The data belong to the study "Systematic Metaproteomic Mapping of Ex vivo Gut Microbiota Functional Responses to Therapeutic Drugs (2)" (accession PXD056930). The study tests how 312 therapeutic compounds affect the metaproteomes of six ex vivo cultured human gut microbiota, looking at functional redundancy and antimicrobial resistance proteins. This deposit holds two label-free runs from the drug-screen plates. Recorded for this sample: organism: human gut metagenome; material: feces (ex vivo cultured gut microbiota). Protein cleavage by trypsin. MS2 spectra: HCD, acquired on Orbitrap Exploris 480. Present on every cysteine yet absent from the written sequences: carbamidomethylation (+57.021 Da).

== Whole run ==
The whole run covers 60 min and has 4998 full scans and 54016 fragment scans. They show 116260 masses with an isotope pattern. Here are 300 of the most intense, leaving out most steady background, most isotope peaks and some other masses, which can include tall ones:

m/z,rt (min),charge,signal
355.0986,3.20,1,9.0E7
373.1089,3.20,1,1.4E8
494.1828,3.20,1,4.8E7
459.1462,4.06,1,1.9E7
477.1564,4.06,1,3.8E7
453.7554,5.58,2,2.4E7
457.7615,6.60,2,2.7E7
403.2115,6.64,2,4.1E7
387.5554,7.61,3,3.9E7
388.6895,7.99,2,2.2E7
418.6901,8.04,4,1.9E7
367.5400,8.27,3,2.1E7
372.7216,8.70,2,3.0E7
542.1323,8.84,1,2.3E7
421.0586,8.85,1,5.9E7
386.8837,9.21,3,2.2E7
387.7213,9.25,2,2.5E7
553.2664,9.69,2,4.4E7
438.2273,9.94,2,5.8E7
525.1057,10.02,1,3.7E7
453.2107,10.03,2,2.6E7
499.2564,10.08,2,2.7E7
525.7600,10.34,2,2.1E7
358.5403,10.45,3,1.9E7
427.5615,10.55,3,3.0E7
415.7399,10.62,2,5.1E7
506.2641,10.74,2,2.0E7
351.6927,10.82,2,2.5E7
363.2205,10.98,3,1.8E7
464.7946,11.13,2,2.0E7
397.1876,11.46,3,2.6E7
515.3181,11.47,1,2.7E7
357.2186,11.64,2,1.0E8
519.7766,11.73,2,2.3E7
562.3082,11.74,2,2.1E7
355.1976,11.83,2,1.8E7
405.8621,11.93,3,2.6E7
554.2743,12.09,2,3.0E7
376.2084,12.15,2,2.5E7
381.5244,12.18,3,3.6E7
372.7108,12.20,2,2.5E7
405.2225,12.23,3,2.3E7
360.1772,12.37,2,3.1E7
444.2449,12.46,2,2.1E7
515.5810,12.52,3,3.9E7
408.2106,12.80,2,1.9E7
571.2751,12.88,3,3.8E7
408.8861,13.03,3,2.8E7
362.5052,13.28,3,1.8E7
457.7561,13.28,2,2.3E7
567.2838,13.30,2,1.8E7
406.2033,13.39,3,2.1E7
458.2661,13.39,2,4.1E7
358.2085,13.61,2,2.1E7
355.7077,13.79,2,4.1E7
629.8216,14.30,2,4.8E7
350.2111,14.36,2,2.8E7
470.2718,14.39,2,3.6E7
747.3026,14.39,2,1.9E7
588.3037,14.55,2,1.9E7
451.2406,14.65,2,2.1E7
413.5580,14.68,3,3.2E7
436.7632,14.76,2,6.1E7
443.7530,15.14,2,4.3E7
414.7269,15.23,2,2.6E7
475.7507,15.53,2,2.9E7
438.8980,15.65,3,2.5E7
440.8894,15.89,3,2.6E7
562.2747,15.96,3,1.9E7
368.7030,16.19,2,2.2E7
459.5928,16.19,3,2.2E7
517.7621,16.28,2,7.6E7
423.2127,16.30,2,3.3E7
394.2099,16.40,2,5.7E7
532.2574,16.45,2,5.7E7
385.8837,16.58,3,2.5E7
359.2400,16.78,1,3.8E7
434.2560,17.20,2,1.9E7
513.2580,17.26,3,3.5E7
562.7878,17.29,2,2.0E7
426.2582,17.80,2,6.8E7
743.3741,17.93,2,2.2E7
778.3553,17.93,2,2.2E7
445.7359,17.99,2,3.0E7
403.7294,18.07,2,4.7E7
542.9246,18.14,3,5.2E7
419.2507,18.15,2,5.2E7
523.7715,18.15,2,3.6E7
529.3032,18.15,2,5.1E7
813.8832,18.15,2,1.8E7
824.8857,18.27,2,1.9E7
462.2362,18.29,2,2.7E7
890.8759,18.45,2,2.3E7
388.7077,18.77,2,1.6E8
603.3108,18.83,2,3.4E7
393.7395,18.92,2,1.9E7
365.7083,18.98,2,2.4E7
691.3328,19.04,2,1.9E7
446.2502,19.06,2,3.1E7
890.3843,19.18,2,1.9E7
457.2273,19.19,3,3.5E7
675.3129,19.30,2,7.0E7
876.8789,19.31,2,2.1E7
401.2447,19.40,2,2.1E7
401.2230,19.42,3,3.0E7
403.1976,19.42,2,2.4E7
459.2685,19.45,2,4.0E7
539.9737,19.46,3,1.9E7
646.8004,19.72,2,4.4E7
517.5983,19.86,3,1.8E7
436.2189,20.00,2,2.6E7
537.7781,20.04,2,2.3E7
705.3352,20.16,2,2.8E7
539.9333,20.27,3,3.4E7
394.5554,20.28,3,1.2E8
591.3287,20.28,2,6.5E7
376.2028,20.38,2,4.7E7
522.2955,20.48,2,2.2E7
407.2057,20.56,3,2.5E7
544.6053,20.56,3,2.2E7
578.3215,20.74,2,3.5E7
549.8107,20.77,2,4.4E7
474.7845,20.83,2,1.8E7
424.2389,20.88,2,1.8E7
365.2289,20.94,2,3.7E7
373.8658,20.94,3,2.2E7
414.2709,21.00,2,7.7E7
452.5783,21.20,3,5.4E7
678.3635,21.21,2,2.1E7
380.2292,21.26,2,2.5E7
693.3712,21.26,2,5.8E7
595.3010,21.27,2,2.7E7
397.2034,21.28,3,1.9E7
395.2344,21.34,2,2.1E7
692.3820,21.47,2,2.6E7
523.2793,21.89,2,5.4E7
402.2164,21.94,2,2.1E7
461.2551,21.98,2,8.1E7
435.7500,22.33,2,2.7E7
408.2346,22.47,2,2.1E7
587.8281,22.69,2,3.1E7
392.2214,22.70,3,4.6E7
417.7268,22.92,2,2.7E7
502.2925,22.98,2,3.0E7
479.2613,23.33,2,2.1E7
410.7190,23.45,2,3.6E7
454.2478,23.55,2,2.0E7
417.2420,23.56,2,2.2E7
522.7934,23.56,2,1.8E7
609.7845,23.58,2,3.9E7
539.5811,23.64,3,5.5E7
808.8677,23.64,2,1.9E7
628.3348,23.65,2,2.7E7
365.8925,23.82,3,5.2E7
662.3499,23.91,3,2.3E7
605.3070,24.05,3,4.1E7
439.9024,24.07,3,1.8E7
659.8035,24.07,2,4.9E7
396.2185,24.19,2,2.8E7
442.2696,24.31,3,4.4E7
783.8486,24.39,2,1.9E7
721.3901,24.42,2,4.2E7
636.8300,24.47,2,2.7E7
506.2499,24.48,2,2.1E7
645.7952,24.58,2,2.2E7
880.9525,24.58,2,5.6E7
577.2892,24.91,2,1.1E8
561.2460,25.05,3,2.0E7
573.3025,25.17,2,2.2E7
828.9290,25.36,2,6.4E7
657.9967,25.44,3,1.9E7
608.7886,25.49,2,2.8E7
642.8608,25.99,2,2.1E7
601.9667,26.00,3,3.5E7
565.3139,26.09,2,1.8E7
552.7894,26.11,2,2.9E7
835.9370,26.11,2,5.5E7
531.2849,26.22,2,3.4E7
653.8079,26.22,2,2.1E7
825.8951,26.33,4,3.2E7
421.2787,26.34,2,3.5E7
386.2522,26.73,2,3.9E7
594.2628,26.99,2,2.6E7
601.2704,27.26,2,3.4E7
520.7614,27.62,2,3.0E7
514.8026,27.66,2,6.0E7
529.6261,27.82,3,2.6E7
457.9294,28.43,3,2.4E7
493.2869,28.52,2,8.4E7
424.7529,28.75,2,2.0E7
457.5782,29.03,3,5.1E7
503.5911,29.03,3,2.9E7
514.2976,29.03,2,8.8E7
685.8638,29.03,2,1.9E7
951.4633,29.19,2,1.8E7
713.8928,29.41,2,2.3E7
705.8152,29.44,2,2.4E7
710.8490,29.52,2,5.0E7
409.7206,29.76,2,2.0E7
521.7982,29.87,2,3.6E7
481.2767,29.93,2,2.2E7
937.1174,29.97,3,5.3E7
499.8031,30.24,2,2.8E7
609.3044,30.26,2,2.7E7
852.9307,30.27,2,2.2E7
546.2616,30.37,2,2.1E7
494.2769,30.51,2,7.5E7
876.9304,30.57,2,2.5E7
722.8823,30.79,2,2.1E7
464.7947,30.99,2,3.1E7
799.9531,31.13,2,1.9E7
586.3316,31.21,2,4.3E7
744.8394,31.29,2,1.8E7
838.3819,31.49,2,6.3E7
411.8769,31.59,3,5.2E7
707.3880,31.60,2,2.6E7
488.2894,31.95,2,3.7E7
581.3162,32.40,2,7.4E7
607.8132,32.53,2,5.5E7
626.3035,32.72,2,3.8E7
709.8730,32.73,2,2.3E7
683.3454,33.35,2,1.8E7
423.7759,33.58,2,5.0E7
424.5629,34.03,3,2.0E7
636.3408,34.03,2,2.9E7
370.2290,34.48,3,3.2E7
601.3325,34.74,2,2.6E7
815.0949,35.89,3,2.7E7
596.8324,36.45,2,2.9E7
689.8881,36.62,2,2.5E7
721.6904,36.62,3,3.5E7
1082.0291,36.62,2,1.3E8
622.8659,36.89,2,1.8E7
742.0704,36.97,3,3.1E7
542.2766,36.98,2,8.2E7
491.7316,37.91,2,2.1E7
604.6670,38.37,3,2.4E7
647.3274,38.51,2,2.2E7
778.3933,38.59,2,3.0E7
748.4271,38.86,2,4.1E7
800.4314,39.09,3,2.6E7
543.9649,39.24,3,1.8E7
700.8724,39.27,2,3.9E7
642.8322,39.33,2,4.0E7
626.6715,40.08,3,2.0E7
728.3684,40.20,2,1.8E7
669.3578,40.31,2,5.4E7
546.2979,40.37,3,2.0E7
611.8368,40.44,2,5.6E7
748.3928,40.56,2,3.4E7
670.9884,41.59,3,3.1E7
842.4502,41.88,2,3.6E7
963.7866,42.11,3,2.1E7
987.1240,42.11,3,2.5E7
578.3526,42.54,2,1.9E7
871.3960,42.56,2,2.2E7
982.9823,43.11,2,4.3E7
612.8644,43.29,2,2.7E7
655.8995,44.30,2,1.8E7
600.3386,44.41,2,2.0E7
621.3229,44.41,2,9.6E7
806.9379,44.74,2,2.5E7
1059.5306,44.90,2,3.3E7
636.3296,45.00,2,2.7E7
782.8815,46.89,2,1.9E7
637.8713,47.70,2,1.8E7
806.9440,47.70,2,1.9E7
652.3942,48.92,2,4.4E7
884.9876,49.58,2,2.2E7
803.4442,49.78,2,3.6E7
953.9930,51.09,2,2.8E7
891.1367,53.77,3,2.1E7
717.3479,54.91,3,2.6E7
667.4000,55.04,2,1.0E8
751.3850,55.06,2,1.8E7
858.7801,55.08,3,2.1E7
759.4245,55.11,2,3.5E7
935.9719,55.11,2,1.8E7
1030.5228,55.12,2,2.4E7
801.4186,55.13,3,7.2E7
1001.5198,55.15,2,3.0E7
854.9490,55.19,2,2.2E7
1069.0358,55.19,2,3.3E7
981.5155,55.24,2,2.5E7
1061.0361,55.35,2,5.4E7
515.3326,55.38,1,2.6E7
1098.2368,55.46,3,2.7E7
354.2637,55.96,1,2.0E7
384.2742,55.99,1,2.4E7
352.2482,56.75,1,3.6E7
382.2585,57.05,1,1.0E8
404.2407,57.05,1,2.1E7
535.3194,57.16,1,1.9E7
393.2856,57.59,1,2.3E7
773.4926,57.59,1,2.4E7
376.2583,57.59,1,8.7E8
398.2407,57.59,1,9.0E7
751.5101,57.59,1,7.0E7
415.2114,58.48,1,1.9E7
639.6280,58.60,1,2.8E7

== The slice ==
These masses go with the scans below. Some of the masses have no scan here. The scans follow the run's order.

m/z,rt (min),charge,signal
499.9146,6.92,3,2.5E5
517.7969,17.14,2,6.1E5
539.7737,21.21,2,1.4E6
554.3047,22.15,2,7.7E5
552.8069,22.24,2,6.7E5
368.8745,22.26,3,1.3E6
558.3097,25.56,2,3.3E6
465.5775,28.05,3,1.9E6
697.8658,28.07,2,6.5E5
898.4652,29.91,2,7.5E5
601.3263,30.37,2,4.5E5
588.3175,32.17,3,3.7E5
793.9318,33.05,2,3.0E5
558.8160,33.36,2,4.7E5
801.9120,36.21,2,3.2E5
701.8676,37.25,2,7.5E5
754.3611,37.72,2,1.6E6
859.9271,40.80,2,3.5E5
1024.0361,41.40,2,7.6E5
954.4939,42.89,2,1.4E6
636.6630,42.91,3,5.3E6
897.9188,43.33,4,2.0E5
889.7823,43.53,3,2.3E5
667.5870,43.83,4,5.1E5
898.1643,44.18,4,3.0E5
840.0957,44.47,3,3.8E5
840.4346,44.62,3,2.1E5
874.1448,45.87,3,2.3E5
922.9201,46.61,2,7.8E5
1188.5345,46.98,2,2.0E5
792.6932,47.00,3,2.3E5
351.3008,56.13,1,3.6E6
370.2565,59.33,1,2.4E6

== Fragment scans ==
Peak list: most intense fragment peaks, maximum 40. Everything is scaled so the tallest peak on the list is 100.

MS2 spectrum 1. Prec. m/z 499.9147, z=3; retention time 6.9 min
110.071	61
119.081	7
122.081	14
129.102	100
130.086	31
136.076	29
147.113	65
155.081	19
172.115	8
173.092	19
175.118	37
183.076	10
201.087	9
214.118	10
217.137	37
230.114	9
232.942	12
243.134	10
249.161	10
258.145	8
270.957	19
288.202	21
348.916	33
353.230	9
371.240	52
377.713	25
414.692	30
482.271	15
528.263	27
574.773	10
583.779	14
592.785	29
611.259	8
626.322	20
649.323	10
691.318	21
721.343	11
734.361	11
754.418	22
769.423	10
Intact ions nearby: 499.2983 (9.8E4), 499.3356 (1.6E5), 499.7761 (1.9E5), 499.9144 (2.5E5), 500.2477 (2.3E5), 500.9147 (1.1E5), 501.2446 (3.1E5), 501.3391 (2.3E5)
Best hit: EALEAQREHGTEK
Match probability: 0.90
Fragment matches:
147.113 → y1
528.263 → y9 2+
592.785 → y10 2+
649.323 → y11 2+
201.087 → b2
129.102 → y1-H2O
130.086 → y1-NH3
258.145 → y2-H2O
583.779 → y10-H2O 2+
183.076 → b2-H2O
173.092 → a2
110.071 → imm H

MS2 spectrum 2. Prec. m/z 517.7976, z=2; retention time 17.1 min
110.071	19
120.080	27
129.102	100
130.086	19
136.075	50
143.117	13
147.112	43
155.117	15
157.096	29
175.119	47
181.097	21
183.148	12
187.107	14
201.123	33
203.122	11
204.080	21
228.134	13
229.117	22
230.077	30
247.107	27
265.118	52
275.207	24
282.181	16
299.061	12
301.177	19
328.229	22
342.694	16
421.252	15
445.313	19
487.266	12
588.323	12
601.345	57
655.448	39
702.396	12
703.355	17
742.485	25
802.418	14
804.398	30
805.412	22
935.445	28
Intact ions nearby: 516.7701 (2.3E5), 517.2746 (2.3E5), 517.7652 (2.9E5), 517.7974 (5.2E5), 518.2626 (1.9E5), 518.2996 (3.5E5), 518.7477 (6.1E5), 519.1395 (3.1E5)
Best hit: EYSPLAVKK
Match probability: 0.99
Fragment matches:
147.112 → y1
275.207 → y2
445.313 → y4
655.448 → y6
328.229 → y6 2+
742.485 → y7
129.102 → y1-H2O
130.086 → y1-NH3
265.118 → a2
282.181 → PLA internal
136.075 → imm Y

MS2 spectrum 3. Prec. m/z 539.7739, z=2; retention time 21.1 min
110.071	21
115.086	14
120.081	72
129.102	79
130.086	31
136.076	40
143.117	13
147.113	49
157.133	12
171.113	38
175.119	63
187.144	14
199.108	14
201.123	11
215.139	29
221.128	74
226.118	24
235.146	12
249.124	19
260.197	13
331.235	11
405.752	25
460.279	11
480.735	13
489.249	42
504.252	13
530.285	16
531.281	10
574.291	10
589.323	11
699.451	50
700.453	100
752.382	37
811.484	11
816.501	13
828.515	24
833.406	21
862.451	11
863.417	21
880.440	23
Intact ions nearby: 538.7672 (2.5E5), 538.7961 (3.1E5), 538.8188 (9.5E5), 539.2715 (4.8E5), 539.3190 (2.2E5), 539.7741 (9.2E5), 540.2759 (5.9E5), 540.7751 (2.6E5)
Best hit: TPQYEEALK
Match probability: 0.99
Fragment matches:
147.113 → y1
260.197 → y2
331.235 → y3
460.279 → y4
589.323 → y5
752.382 → y6
880.440 → y7
489.249 → y8 2+
199.108 → b2
129.102 → y1-H2O
130.086 → y1-NH3
863.417 → y7-NH3
480.735 → y8-NH3 2+
171.113 → a2
136.076 → imm Y

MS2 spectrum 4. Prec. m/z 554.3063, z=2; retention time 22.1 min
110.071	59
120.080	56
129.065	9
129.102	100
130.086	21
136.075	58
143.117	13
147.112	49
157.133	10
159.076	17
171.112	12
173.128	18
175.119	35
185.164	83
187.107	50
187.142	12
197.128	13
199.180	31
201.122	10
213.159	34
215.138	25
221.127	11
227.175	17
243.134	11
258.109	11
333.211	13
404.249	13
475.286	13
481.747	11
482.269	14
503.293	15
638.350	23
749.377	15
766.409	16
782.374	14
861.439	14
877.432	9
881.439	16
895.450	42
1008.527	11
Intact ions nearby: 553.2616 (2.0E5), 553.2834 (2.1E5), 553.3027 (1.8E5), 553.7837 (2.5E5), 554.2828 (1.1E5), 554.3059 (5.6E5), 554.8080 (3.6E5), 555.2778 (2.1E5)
Best hit: VLEQYAASVK
Match probability: 0.99
Fragment matches:
147.112 → y1
333.211 → y3
404.249 → y4
475.286 → y5
638.350 → y6
766.409 → y7
895.450 → y8
1008.527 → y9
213.159 → b2
129.102 → y1-H2O
130.086 → y1-NH3
749.377 → y7-NH3
877.432 → y8-H2O
185.164 → a2
136.075 → imm Y

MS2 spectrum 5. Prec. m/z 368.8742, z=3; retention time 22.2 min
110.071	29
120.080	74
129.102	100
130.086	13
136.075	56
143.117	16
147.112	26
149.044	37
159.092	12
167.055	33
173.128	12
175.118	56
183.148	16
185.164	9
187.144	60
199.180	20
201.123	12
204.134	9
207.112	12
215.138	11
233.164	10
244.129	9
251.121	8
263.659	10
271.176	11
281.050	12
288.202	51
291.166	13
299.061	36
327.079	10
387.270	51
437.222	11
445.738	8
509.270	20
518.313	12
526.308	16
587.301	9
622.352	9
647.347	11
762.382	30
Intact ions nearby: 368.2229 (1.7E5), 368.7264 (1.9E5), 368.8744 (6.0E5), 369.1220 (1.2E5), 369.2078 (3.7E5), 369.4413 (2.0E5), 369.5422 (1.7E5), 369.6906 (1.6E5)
Best hit: TIKDEMVIR
Match probability: 0.99
Fragment matches:
175.118 → y1
288.202 → y2
387.270 → y3
518.313 → y4
647.347 → y5
762.382 → y6
445.738 → y7 2+
215.138 → b2
587.301 → b5
271.176 → y2-NH3
437.222 → y7-NH3 2+
187.144 → a2

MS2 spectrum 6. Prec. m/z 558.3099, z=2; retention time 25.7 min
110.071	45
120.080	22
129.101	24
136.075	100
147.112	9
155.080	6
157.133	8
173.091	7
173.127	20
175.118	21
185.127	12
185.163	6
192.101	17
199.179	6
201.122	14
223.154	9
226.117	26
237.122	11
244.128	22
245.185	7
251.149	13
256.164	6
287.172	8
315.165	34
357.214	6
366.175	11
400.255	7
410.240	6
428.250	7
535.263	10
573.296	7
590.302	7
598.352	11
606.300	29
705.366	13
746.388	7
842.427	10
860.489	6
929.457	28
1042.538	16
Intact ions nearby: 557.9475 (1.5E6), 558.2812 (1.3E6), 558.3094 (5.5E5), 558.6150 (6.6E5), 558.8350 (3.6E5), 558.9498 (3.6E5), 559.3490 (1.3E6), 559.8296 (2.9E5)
Best hit: VLISAPAGEMK
Match probability: 0.60
Competing matches: KVEAEREVR, 0.15
The fragments do not clearly separate these candidates.
Fragment matches (best match):
147.112 → y1
535.263 → y5
129.101 → y1-H2O
185.163 → a2

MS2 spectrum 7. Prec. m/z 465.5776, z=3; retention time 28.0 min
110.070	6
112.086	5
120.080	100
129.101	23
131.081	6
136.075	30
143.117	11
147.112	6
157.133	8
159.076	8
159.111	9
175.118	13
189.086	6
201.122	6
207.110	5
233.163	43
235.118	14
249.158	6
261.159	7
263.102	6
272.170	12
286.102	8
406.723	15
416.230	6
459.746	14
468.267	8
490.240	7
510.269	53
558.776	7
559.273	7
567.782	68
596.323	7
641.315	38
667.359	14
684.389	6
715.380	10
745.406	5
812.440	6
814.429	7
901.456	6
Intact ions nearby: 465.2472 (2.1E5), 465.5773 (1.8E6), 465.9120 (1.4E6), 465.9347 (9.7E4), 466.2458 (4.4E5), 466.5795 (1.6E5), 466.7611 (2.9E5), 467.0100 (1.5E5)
Best hit: LFDTSFAQGRPR
Match probability: 0.99
Fragment matches:
175.118 → y1
272.170 → y2
684.389 → y6
416.230 → y7 2+
459.746 → y8 2+
510.269 → y9 2+
567.782 → y10 2+
641.315 → y11 2+
261.159 → b2
468.267 → y4-NH3
596.323 → y5-NH3
667.359 → y6-NH3
814.429 → y7-NH3
901.456 → y8-NH3
558.776 → y10-H2O 2+
559.273 → y10-NH3 2+
233.163 → a2
189.086 → TS internal
263.102 → FD internal
112.086 → imm R-NH3
120.080 → imm F

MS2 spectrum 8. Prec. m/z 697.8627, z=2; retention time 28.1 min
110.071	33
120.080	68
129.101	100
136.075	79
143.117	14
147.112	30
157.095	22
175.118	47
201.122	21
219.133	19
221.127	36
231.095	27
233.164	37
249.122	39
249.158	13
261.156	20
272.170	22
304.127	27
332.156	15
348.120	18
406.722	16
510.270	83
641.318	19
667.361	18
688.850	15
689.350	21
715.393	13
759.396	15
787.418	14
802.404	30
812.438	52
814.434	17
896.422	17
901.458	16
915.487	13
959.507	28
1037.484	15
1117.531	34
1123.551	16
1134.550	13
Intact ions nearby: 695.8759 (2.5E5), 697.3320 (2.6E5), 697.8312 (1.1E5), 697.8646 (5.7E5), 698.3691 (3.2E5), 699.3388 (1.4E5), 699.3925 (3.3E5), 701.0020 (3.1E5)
Same neutral mass as scan 7, in a different charge state and at about the same time. Shared peaks include that scan's b2, y1, y2, y9 2+ and y11 2+.
Best hit: LFDTSFAQGRPR
Match probability: 0.90
Fragment matches:
175.118 → y1
272.170 → y2
510.270 → y9 2+
1134.550 → y10
641.318 → y11 2+
261.156 → b2
1123.551 → b10
667.361 → y6-NH3
814.434 → y7-NH3
901.458 → y8-NH3
1117.531 → y10-NH3
233.164 → a2
688.850 → precursor-H2O 2+
689.350 → precursor-NH3 2+
120.080 → imm F

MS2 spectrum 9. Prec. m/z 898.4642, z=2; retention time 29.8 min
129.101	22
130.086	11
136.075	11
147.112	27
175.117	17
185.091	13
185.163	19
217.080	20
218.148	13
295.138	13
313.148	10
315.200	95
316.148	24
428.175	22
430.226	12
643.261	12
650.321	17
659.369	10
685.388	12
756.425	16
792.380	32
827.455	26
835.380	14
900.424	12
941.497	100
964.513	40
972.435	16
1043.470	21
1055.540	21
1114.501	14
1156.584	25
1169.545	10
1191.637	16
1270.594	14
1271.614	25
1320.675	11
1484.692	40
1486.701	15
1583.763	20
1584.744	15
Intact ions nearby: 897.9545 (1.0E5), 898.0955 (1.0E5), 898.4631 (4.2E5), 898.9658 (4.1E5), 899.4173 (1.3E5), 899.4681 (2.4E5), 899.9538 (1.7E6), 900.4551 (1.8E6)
Best hit: VLPSQDTNPNALELER
Match probability: 0.99
Fragment matches:
175.117 → y1
659.369 → y5
941.497 → y8
1055.540 → y9
1156.584 → y10
1271.614 → y11
1486.701 → y13
1583.763 → y14
792.380 → y14 2+
185.163 → a2
295.138 → PSQ-H2O internal
313.148 → PSQ internal
428.175 → PSQD internal
643.261 → PSQDTN internal

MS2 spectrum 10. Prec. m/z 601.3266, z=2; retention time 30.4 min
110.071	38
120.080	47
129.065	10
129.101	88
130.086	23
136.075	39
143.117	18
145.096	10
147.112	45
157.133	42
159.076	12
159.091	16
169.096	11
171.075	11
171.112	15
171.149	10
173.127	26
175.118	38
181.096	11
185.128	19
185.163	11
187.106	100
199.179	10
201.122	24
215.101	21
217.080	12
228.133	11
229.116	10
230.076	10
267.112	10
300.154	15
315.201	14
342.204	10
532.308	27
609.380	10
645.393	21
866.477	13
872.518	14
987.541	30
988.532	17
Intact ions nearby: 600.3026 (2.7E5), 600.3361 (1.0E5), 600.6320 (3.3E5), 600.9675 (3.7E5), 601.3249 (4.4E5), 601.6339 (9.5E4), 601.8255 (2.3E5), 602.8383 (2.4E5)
Best hit: DVDGGLIGGASLK
Match probability: 0.90
Fragment matches:
147.112 → y1
532.308 → y6
645.393 → y7
872.518 → y10
987.541 → y11
215.101 → b2
129.101 → y1-H2O
130.086 → y1-NH3
187.106 → a2
228.133 → GGL internal
230.076 → DGG internal

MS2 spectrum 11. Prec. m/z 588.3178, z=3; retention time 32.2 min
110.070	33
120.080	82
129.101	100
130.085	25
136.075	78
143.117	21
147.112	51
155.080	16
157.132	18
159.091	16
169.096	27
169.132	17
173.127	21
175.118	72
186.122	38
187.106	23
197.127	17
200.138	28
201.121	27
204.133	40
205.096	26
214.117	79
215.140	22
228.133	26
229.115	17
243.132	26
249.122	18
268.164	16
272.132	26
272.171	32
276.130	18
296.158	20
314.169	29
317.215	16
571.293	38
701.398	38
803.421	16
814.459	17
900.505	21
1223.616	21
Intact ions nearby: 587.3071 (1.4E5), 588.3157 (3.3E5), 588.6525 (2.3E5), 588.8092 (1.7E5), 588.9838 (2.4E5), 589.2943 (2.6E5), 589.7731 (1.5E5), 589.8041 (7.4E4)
Best hit: VNVNIYCAKPGMVIGK
Match probability: 0.90
Fragment matches:
147.112 → y1
204.133 → y2
317.215 → y3
701.398 → y7
1223.616 → y11
214.117 → b2
129.101 → y1-H2O
130.085 → y1-NH3
187.106 → y2-NH3
296.158 → b3-NH3
571.293 → b10-H2O 2+
186.122 → a2
136.075 → imm Y

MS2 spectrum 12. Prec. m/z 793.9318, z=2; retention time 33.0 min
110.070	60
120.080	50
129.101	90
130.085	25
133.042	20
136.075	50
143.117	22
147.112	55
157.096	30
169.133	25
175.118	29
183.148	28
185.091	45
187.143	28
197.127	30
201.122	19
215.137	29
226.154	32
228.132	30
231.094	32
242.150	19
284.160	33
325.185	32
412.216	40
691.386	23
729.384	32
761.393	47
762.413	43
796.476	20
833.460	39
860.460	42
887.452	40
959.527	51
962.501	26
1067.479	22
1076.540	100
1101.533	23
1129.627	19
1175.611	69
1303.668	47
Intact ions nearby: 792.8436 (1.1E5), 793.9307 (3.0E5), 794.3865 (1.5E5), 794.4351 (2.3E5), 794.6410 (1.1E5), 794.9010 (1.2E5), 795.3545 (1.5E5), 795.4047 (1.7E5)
Best hit: not identified
Several fragments fit a peptide of similar m/z: SPVQVNEAAGFVVNR (2+, m/z 793.92): y1 175.118, b2 185.091, b3 284.160, b4 412.216, y6 691.386, y8 833.460, y9 962.501, y11 1175.611, y12 1303.668

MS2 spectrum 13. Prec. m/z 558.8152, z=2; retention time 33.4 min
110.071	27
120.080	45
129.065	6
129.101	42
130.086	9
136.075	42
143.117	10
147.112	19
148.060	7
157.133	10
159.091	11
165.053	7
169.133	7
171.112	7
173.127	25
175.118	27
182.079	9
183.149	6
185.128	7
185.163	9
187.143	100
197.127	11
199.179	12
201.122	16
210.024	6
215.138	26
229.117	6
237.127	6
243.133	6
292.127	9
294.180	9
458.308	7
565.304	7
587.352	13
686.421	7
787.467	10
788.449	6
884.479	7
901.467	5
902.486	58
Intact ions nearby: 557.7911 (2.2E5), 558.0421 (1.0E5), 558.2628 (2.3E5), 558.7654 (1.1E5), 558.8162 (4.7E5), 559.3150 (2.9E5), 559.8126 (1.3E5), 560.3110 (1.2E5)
Best hit: TIDTVEAVLR
Match probability: 0.99
Fragment matches:
175.118 → y1
458.308 → y4
587.352 → y5
294.180 → y5 2+
686.421 → y6
787.467 → y7
902.486 → y8
215.138 → b2
884.479 → y8-H2O
197.127 → b2-H2O
187.143 → a2
143.117 → AV-CO internal
171.112 → AV internal
173.127 → TV-CO internal
201.122 → TV internal
229.117 → ID internal

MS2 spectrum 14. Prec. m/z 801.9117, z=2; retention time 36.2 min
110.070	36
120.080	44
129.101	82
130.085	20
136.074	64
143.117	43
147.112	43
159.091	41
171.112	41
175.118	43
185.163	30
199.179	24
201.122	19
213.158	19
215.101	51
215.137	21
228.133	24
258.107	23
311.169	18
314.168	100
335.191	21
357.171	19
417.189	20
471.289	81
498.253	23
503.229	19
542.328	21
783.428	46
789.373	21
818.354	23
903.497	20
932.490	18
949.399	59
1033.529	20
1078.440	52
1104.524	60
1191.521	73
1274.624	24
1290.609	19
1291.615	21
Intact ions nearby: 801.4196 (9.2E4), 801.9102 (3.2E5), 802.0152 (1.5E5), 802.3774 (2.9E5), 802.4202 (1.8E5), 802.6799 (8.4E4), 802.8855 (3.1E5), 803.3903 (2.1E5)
Best hit: GLGTGLGDEGGFAPNLK
Match probability: 0.99
Fragment matches:
147.112 → y1
471.289 → y4
542.328 → y5
1104.524 → y11
1274.624 → y13
171.112 → b2
228.133 → b3
129.101 → y1-H2O
130.085 → y1-NH3
311.169 → b4-H2O
143.117 → a2
120.080 → imm F
Likely also present: VDVVLECSGFYTSK (2+, m/z 802.38): b2 215.101, b3 314.168, y3 335.191, y4 498.253, y7 789.373, y8 949.399, y9 1078.440, y10 1191.521

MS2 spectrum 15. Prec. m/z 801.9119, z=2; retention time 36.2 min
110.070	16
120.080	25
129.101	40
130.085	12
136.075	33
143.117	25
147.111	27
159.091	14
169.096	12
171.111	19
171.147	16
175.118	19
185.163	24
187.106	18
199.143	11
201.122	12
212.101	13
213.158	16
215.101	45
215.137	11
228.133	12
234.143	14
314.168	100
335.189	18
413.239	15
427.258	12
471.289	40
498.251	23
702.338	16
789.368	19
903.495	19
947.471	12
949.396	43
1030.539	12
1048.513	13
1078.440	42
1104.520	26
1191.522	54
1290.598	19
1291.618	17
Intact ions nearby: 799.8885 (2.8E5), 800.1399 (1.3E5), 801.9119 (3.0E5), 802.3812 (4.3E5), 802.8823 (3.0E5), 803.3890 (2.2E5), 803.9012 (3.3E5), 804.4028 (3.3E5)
Same precursor as scan 14 and at about the same time. Recurring here: that scan's b2, b3, y1, y4 and y11.
Best hit: GLGTGLGDEGGFAPNLK
Match probability: 0.90
Fragment matches:
147.111 → y1
471.289 → y4
1104.520 → y11
171.111 → b2
228.133 → b3
129.101 → y1-H2O
130.085 → y1-NH3
143.117 → a2
120.080 → imm F
Likely also present: VDVVLECSGFYTSK (2+, m/z 802.38): b2 215.101, y2 234.143, b3 314.168, y3 335.189, b4 413.239, y4 498.251, y6 702.338, y7 789.368, y8 949.396, y9 1078.440, y10 1191.522, y11 1290.598

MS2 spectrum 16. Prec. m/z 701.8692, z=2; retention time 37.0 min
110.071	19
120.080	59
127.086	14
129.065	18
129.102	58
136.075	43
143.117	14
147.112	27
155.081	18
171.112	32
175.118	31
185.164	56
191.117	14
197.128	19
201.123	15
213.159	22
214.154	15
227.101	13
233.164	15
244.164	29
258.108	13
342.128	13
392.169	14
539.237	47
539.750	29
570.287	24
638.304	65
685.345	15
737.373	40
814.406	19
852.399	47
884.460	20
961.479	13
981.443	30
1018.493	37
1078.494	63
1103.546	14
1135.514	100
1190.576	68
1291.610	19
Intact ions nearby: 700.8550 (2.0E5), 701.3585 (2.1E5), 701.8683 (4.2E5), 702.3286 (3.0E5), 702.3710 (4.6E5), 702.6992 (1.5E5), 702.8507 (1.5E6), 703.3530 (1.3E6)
Best hit: IVSGSGEAVEWLR
Match probability: 0.90
Fragment matches:
175.118 → y1
1103.546 → y10
1190.576 → y11
213.159 → b2
884.460 → y7-H2O
185.164 → a2
Likely also present: IGVGPEDVVFCGR (2+, m/z 702.85): b2 171.112, y3 392.169, y4 539.237, y5 638.304, y6 737.373, y7 852.399, y8 981.443, y9 1078.494, y10 1135.514, y12 1291.610

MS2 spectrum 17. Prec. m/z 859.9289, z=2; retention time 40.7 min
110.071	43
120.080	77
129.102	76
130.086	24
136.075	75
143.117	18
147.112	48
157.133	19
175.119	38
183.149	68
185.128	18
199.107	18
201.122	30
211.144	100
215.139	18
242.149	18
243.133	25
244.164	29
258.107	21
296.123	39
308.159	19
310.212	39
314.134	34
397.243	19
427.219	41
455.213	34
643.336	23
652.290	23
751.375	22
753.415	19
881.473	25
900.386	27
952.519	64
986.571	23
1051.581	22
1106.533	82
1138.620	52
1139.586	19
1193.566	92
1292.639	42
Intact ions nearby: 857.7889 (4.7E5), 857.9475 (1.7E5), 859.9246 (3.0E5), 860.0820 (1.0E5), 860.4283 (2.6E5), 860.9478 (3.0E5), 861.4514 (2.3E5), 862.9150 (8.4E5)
Best hit: DTPLVSPEESAAEVFK
Match probability: 0.90
Fragment matches:
147.112 → y1
1106.533 → y10
1193.566 → y11
1292.639 → y12
314.134 → b3
427.219 → b4
129.102 → y1-H2O
130.086 → y1-NH3
296.123 → b3-H2O
310.212 → PLV internal
397.243 → PLVS internal
120.080 → imm F

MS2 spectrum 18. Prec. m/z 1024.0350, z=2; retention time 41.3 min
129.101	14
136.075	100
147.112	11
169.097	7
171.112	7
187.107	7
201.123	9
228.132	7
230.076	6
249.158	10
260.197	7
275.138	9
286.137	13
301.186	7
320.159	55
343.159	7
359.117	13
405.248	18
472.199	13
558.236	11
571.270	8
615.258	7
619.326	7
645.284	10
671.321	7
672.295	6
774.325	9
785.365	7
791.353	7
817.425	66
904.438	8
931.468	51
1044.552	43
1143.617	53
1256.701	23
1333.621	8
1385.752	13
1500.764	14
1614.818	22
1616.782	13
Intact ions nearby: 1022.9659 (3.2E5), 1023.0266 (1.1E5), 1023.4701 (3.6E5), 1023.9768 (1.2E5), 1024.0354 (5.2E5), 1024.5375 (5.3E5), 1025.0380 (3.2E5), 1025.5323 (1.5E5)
Best hit: VGYINDEIVINPTTEELK
Match probability: 0.99
Fragment matches:
147.112 → y1
260.197 → y2
619.326 → y5
817.425 → y7
931.468 → y8
1044.552 → y9
1143.617 → y10
1256.701 → y11
1385.752 → y12
1500.764 → y13
1614.818 → y14
320.159 → b3
791.353 → b7
904.438 → b8
645.284 → b6-NH3
774.325 → b7-NH3
129.101 → a2
228.132 → IN internal
230.076 → ND internal
343.159 → IND internal
359.117 → NDE internal
472.199 → INDE internal
558.236 → PTTEE internal
671.321 → PTTEEL internal
136.075 → imm Y

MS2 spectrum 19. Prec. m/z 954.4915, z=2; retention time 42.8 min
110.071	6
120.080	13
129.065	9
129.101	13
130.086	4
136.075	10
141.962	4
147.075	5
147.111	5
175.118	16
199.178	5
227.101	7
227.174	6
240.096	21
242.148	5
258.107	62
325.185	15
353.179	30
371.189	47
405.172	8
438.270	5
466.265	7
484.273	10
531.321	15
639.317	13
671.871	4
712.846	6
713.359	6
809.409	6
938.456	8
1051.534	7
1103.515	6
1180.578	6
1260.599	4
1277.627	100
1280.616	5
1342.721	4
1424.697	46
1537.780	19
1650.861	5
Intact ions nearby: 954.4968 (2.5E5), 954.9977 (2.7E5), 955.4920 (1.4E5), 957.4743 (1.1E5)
Best hit: EQIIFPEIEYDKIDR
Match probability: 0.99
Fragment matches:
175.118 → y1
531.321 → y4
809.409 → y6
938.456 → y7
1051.534 → y8
1180.578 → y9
1277.627 → y10
639.317 → y10 2+
1424.697 → y11
712.846 → y11 2+
1537.780 → y12
1650.861 → y13
258.107 → b2
371.189 → b3
484.273 → b4
1260.599 → y10-NH3
240.096 → b2-H2O
353.179 → b3-H2O
466.265 → b4-H2O
199.178 → II-CO internal
227.101 → PE internal
227.174 → II internal
242.148 → QI internal
120.080 → imm F
136.075 → imm Y

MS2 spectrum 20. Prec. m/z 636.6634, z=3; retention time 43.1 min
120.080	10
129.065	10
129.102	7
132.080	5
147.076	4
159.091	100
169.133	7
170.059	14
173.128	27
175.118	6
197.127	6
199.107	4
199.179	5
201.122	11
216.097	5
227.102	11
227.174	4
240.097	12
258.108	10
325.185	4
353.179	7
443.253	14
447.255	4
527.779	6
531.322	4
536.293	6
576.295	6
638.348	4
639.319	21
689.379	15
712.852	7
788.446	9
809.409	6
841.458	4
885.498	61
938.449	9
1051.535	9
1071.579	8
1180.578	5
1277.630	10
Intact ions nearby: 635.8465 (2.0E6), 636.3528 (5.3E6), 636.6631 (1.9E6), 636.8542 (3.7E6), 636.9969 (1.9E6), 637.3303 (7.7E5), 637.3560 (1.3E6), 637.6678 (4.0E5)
The same neutral mass as scan 19, in a different charge state and at about the same time. Shared peaks include scan 19's y4, y6, y7, y8, y9, y10, y10 2+ and y11 2+.
Best hit: EQIIFPEIEYDKIDR
Match probability: 0.99
Fragment matches:
175.118 → y1
531.322 → y4
809.409 → y6
938.449 → y7
1051.535 → y8
1180.578 → y9
1277.630 → y10
639.319 → y10 2+
712.852 → y11 2+
258.108 → b2
240.097 → b2-H2O
353.179 → b3-H2O
120.080 → imm F
Likely also present: SIWPVLEQATK (2+, m/z 636.35): b2 201.122, y4 447.255, y5 576.295, y6 689.379, y7 788.446, y8 885.498, y9 1071.579

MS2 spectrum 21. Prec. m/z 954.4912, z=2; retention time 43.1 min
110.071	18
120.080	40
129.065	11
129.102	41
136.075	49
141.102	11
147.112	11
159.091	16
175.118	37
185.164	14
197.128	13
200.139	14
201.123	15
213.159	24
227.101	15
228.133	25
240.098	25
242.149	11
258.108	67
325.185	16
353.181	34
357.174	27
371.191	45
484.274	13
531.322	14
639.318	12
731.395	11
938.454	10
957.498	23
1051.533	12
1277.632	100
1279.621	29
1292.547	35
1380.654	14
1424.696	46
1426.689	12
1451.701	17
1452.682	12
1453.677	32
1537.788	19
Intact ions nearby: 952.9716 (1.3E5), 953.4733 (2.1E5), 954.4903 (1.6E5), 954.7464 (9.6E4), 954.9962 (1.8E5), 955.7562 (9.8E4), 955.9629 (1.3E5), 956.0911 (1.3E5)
Same neutral mass as scan 20, at another charge and at about the same time. Recurring here: that scan's b2, y1, y4, y7, y8, y10 and y10 2+.
Best hit: EQIIFPEIEYDKIDR
Match probability: 0.99
Fragment matches:
175.118 → y1
531.322 → y4
938.454 → y7
1051.533 → y8
1277.632 → y10
639.318 → y10 2+
1424.696 → y11
1537.788 → y12
258.108 → b2
371.191 → b3
484.274 → b4
240.098 → b2-H2O
353.181 → b3-H2O
227.101 → PE internal
242.149 → QI internal
120.080 → imm F
136.075 → imm Y

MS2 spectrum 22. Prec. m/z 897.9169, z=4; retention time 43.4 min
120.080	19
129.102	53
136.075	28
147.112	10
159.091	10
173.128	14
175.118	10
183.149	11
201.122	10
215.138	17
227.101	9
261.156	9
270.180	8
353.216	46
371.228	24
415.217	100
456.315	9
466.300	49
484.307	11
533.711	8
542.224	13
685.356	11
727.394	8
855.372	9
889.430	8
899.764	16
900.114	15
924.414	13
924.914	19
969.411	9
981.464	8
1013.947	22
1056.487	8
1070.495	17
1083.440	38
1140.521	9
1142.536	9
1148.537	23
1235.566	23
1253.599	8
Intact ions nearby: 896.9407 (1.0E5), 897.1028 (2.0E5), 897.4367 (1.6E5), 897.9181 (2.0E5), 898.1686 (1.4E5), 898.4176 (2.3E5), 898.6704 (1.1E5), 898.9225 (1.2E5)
Best hit: YRYEQDNNPLGVIGSFTYTEKDNTSNGTYNK
Match probability: 0.90
Fragment matches:
147.112 → y1
261.156 → y2
1013.947 → y18 2+
1070.495 → y19 2+
1148.537 → y21 2+
1253.599 → y23 2+
1142.536 → y30 3+
855.372 → b6
969.411 → b7
1083.440 → b8
542.224 → b8 2+
129.102 → y1-H2O
533.711 → b8-NH3 2+
270.180 → LGV internal
120.080 → imm F
136.075 → imm Y

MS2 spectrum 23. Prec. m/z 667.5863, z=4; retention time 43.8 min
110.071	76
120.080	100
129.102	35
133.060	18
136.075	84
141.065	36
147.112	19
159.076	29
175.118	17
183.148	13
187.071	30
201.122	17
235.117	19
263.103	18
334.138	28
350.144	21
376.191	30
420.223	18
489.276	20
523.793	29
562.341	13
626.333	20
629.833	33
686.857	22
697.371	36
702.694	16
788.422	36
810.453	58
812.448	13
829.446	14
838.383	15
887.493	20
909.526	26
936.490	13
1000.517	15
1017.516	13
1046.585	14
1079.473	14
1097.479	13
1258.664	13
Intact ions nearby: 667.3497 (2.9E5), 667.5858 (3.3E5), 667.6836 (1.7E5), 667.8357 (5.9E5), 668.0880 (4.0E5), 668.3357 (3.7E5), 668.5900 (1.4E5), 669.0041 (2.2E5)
Best hit: ADFDLPHDVSVVNPDHVIAHLSGGR
Match probability: 0.99
Fragment matches:
175.118 → y1
376.191 → y4
489.276 → y5
626.333 → y6
697.371 → y7
810.453 → y8
909.526 → y9
1046.585 → y10
523.793 → y10 2+
1258.664 → y12
629.833 → y12 2+
420.223 → y12 3+
686.857 → y13 2+
829.446 → y16 2+
936.490 → y18 2+
702.694 → y20 3+
187.071 → b2
334.138 → b3
1097.479 → b10
1079.473 → b10-H2O
159.076 → a2
201.122 → LS internal
235.117 → PH internal
263.103 → DF internal
350.144 → PHD internal
110.071 → imm H
120.080 → imm F

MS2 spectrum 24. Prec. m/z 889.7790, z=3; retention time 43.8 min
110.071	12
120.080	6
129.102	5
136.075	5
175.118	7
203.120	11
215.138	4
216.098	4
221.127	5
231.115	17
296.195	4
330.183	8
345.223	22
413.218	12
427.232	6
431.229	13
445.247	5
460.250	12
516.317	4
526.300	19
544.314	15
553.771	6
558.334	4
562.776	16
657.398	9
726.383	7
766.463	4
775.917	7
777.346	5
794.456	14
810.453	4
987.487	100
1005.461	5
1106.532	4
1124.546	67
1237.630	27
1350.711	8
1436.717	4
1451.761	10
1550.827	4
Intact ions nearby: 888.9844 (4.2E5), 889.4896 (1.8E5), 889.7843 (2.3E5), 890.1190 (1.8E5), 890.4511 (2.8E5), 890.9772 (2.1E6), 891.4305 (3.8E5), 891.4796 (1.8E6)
Best hit: ADFDLPHDVSVVNPDHVIAHLSGGR
Match probability: 0.30
Fragment matches:
175.118 → y1
810.453 → y8
110.071 → imm H
120.080 → imm F

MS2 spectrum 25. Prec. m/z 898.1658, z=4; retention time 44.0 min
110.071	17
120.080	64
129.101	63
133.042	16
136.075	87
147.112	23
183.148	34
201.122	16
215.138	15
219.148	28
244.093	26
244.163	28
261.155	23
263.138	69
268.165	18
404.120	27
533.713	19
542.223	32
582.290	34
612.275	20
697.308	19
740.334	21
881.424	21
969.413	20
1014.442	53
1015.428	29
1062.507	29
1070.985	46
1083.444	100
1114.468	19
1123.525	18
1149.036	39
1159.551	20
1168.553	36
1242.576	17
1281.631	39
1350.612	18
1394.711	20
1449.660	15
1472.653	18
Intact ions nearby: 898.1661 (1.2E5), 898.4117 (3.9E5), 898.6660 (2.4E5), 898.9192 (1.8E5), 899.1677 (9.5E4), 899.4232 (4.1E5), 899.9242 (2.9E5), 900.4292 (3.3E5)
Against scan 22, the neutral mass is about 1.00 Da heavier. The peaks in common include that scan's b7, b8, b8 2+, y1 and y2. Moved by the same mass, divided by the ion's charge: scan 22's y18 2+ to 1014.442, y19 2+ to 1070.985, y21 2+ to 1149.036.
Best hit: YRYEQDNNPLGVIGSFTYTEKDNTSN(+0.98)GTYNK
Match probability: 0.95
Fragment matches:
147.112 → y1
261.155 → y2
263.138 → y4 2+
582.290 → y5
697.308 → y6
1114.468 → y10
1242.576 → y11
1472.653 → y13
1014.442 → y18 2+
1070.985 → y19 2+
1149.036 → y21 2+
612.275 → b4
740.334 → b5
969.413 → b7
1083.444 → b8
542.223 → b8 2+
1350.612 → b11
1449.660 → b12
129.101 → y1-H2O
533.713 → b8-NH3 2+
244.093 → QD internal
268.165 → PLG internal
120.080 → imm F
136.075 → imm Y

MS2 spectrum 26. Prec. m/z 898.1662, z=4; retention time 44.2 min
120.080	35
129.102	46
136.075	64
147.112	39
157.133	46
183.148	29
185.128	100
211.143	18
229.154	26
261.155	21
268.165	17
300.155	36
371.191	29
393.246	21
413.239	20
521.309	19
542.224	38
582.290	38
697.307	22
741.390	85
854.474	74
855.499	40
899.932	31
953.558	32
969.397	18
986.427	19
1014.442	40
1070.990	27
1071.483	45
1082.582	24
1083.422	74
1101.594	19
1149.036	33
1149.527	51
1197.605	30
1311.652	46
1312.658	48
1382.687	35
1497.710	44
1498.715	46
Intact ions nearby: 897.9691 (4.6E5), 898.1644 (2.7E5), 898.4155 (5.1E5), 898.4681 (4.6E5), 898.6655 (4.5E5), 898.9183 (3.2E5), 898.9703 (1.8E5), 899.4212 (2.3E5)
Same precursor as scan 25 and at about the same time. Shared peaks include that scan's b8 2+, y1, y2, y5, y6, y18 2+, y19 2+ and y21 2+.
Best hit: YRYEQDNNPLGVIGSFTYTEKDNTSN(+0.98)GTYNK
Match probability: 0.85
Fragment matches:
147.112 → y1
261.155 → y2
582.290 → y5
697.307 → y6
1014.442 → y18 2+
1070.990 → y19 2+
1149.036 → y21 2+
969.397 → b7
542.224 → b8 2+
129.102 → y1-H2O
268.165 → PLG internal
120.080 → imm F
136.075 → imm Y
1071.483 → y19 2+ 13C

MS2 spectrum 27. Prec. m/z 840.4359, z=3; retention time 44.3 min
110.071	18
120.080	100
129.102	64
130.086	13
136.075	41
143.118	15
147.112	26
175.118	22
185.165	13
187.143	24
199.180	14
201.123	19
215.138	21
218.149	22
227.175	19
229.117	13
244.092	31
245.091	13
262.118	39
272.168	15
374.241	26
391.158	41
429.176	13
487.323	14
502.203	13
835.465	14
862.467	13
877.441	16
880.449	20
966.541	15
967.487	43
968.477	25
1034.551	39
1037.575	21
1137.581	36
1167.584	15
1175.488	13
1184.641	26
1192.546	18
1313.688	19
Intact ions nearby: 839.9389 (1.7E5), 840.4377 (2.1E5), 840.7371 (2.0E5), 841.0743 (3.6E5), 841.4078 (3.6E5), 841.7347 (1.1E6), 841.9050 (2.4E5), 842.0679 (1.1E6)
Best hit: TQLHGAVGFNEAGVGISGTESIFAR selected as M+1
Match probability: 0.55
Fragment matches:
175.118 → y1
880.449 → y8
967.487 → y9
1137.581 → y11
391.158 → FNE internal
110.071 → imm H
120.080 → imm F

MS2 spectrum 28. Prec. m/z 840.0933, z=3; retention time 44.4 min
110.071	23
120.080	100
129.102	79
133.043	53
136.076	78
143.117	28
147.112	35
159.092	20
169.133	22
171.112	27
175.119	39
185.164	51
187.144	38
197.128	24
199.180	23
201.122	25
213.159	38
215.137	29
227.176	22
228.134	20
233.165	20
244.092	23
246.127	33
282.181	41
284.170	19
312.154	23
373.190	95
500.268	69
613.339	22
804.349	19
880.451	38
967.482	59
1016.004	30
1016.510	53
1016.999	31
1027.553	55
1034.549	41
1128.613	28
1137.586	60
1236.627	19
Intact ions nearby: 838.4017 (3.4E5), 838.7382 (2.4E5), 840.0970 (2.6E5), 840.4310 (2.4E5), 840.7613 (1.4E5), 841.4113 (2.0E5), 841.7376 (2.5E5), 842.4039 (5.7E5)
Best hit: TQLHGAVGFNEAGVGISGTESIFAR
Match probability: 0.60
Fragment matches:
175.119 → y1
880.451 → y8
967.482 → y9
1137.586 → y11
228.134 → GAV internal
110.071 → imm H
120.080 → imm F

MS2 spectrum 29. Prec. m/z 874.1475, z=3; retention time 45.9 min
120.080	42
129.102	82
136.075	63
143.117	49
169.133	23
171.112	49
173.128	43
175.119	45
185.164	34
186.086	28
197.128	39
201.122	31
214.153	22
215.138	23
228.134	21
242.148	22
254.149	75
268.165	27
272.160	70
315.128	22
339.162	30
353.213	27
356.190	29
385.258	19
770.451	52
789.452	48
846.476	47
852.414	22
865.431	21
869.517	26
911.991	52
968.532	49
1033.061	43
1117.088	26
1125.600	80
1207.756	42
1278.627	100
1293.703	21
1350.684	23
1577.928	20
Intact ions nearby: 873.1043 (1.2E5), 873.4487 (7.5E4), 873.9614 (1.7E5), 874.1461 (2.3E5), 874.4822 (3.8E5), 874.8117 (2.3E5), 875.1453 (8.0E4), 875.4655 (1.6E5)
Best hit: GLTVGQEIMNGPESPIKVGNTLPLR
Match probability: 0.99
Fragment matches:
175.119 → y1
385.258 → y3
770.451 → y7
869.517 → y8
1207.756 → y11
1577.928 → y15
789.452 → y15 2+
846.476 → y16 2+
911.991 → y17 2+
968.532 → y18 2+
1033.061 → y19 2+
1125.600 → y21 2+
171.112 → b2
272.160 → b3
1117.088 → y21-NH3 2+
254.149 → b3-H2O
353.213 → b4-H2O
143.117 → a2
173.128 → TV-CO internal
186.086 → GQ internal
197.128 → LT-H2O internal
201.122 → TV internal
215.138 → LT internal
315.128 → GQE internal

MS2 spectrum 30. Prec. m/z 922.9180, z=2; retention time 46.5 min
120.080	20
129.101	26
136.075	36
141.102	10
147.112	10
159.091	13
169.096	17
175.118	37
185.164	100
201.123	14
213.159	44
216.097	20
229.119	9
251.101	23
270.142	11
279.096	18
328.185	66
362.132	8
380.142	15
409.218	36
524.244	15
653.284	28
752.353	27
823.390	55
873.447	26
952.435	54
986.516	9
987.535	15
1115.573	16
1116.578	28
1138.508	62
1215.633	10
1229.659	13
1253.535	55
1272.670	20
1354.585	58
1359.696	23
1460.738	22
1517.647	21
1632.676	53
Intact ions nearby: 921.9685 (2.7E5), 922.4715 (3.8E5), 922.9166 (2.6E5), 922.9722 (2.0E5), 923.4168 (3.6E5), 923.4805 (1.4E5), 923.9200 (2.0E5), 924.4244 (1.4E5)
Best hit: VIDYTDWEAVEDYAR
Match probability: 0.99
Fragment matches:
175.118 → y1
409.218 → y3
524.244 → y4
653.284 → y5
752.353 → y6
823.390 → y7
952.435 → y8
1138.508 → y9
1253.535 → y10
1354.585 → y11
1517.647 → y12
1632.676 → y13
213.159 → b2
328.185 → b3
185.164 → a2
201.123 → ID-CO internal
229.119 → ID internal
251.101 → DY-CO internal
279.096 → DY internal
362.132 → DYT-H2O internal
380.142 → DYT internal
136.075 → imm Y
159.091 → imm W

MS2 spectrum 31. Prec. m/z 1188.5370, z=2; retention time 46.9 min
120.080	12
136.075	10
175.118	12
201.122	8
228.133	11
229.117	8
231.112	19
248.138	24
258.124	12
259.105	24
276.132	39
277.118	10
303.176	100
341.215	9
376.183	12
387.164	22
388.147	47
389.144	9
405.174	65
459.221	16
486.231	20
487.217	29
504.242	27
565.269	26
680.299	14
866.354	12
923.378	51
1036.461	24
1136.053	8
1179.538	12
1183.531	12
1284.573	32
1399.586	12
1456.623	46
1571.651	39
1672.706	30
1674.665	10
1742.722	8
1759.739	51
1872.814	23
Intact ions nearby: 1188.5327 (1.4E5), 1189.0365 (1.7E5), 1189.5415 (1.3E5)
Best hit: QFEVLSTN(+0.98)GDTFLGGEDFDQR
Match probability: 0.99
Fragment matches:
175.118 → y1
303.176 → y2
565.269 → y4
680.299 → y5
866.354 → y7
923.378 → y8
1036.461 → y9
1183.531 → y10
1284.573 → y11
1456.623 → y13
1571.651 → y14
1672.706 → y15
1759.739 → y16
1872.814 → y17
276.132 → b2
405.174 → b3
504.242 → b4
258.124 → b2-H2O
259.105 → b2-NH3
387.164 → b3-H2O
388.147 → b3-NH3
486.231 → b4-H2O
487.217 → b4-NH3
248.138 → a2
201.122 → LS internal
228.133 → LGG internal
229.117 → EV internal
277.118 → FE internal
376.183 → FEV internal
120.080 → imm F

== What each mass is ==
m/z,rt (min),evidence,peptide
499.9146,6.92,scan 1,EALEAQREHGTEK
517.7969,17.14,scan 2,EYSPLAVKK
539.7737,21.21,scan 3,TPQYEEALK
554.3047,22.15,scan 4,VLEQYAASVK
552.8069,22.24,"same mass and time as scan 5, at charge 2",TIKDEMVIR
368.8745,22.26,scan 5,TIKDEMVIR
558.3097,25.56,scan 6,VLISAPAGEMK (uncertain)
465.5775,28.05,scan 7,LFDTSFAQGRPR
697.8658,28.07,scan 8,LFDTSFAQGRPR
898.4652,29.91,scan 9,VLPSQDTNPNALELER
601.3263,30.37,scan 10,DVDGGLIGGASLK
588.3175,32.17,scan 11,VNVNIYCAKPGMVIGK
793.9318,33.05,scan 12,unassigned
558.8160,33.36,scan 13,TIDTVEAVLR
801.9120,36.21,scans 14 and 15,GLGTGLGDEGGFAPNLK
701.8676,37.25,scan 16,IVSGSGEAVEWLR
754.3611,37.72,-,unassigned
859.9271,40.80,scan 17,DTPLVSPEESAAEVFK
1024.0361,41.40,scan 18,VGYINDEIVINPTTEELK
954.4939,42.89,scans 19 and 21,EQIIFPEIEYDKIDR
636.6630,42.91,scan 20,EQIIFPEIEYDKIDR
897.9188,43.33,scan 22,YRYEQDNNPLGVIGSFTYTEKDNTSNGTYNK
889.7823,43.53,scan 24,ADFDLPHDVSVVNPDHVIAHLSGGR (only a guess)
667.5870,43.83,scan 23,ADFDLPHDVSVVNPDHVIAHLSGGR
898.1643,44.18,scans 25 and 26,YRYEQDNNPLGVIGSFTYTEKDNTSN(+0.98)GTYNK
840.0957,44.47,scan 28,TQLHGAVGFNEAGVGISGTESIFAR (uncertain)
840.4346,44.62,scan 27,TQLHGAVGFNEAGVGISGTESIFAR selected as M+1 (uncertain)
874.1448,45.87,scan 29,GLTVGQEIMNGPESPIKVGNTLPLR
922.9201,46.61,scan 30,VIDYTDWEAVEDYAR
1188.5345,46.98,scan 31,QFEVLSTN(+0.98)GDTFLGGEDFDQR
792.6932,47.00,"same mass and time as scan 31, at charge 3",QFEVLSTN(+0.98)GDTFLGGEDFDQR
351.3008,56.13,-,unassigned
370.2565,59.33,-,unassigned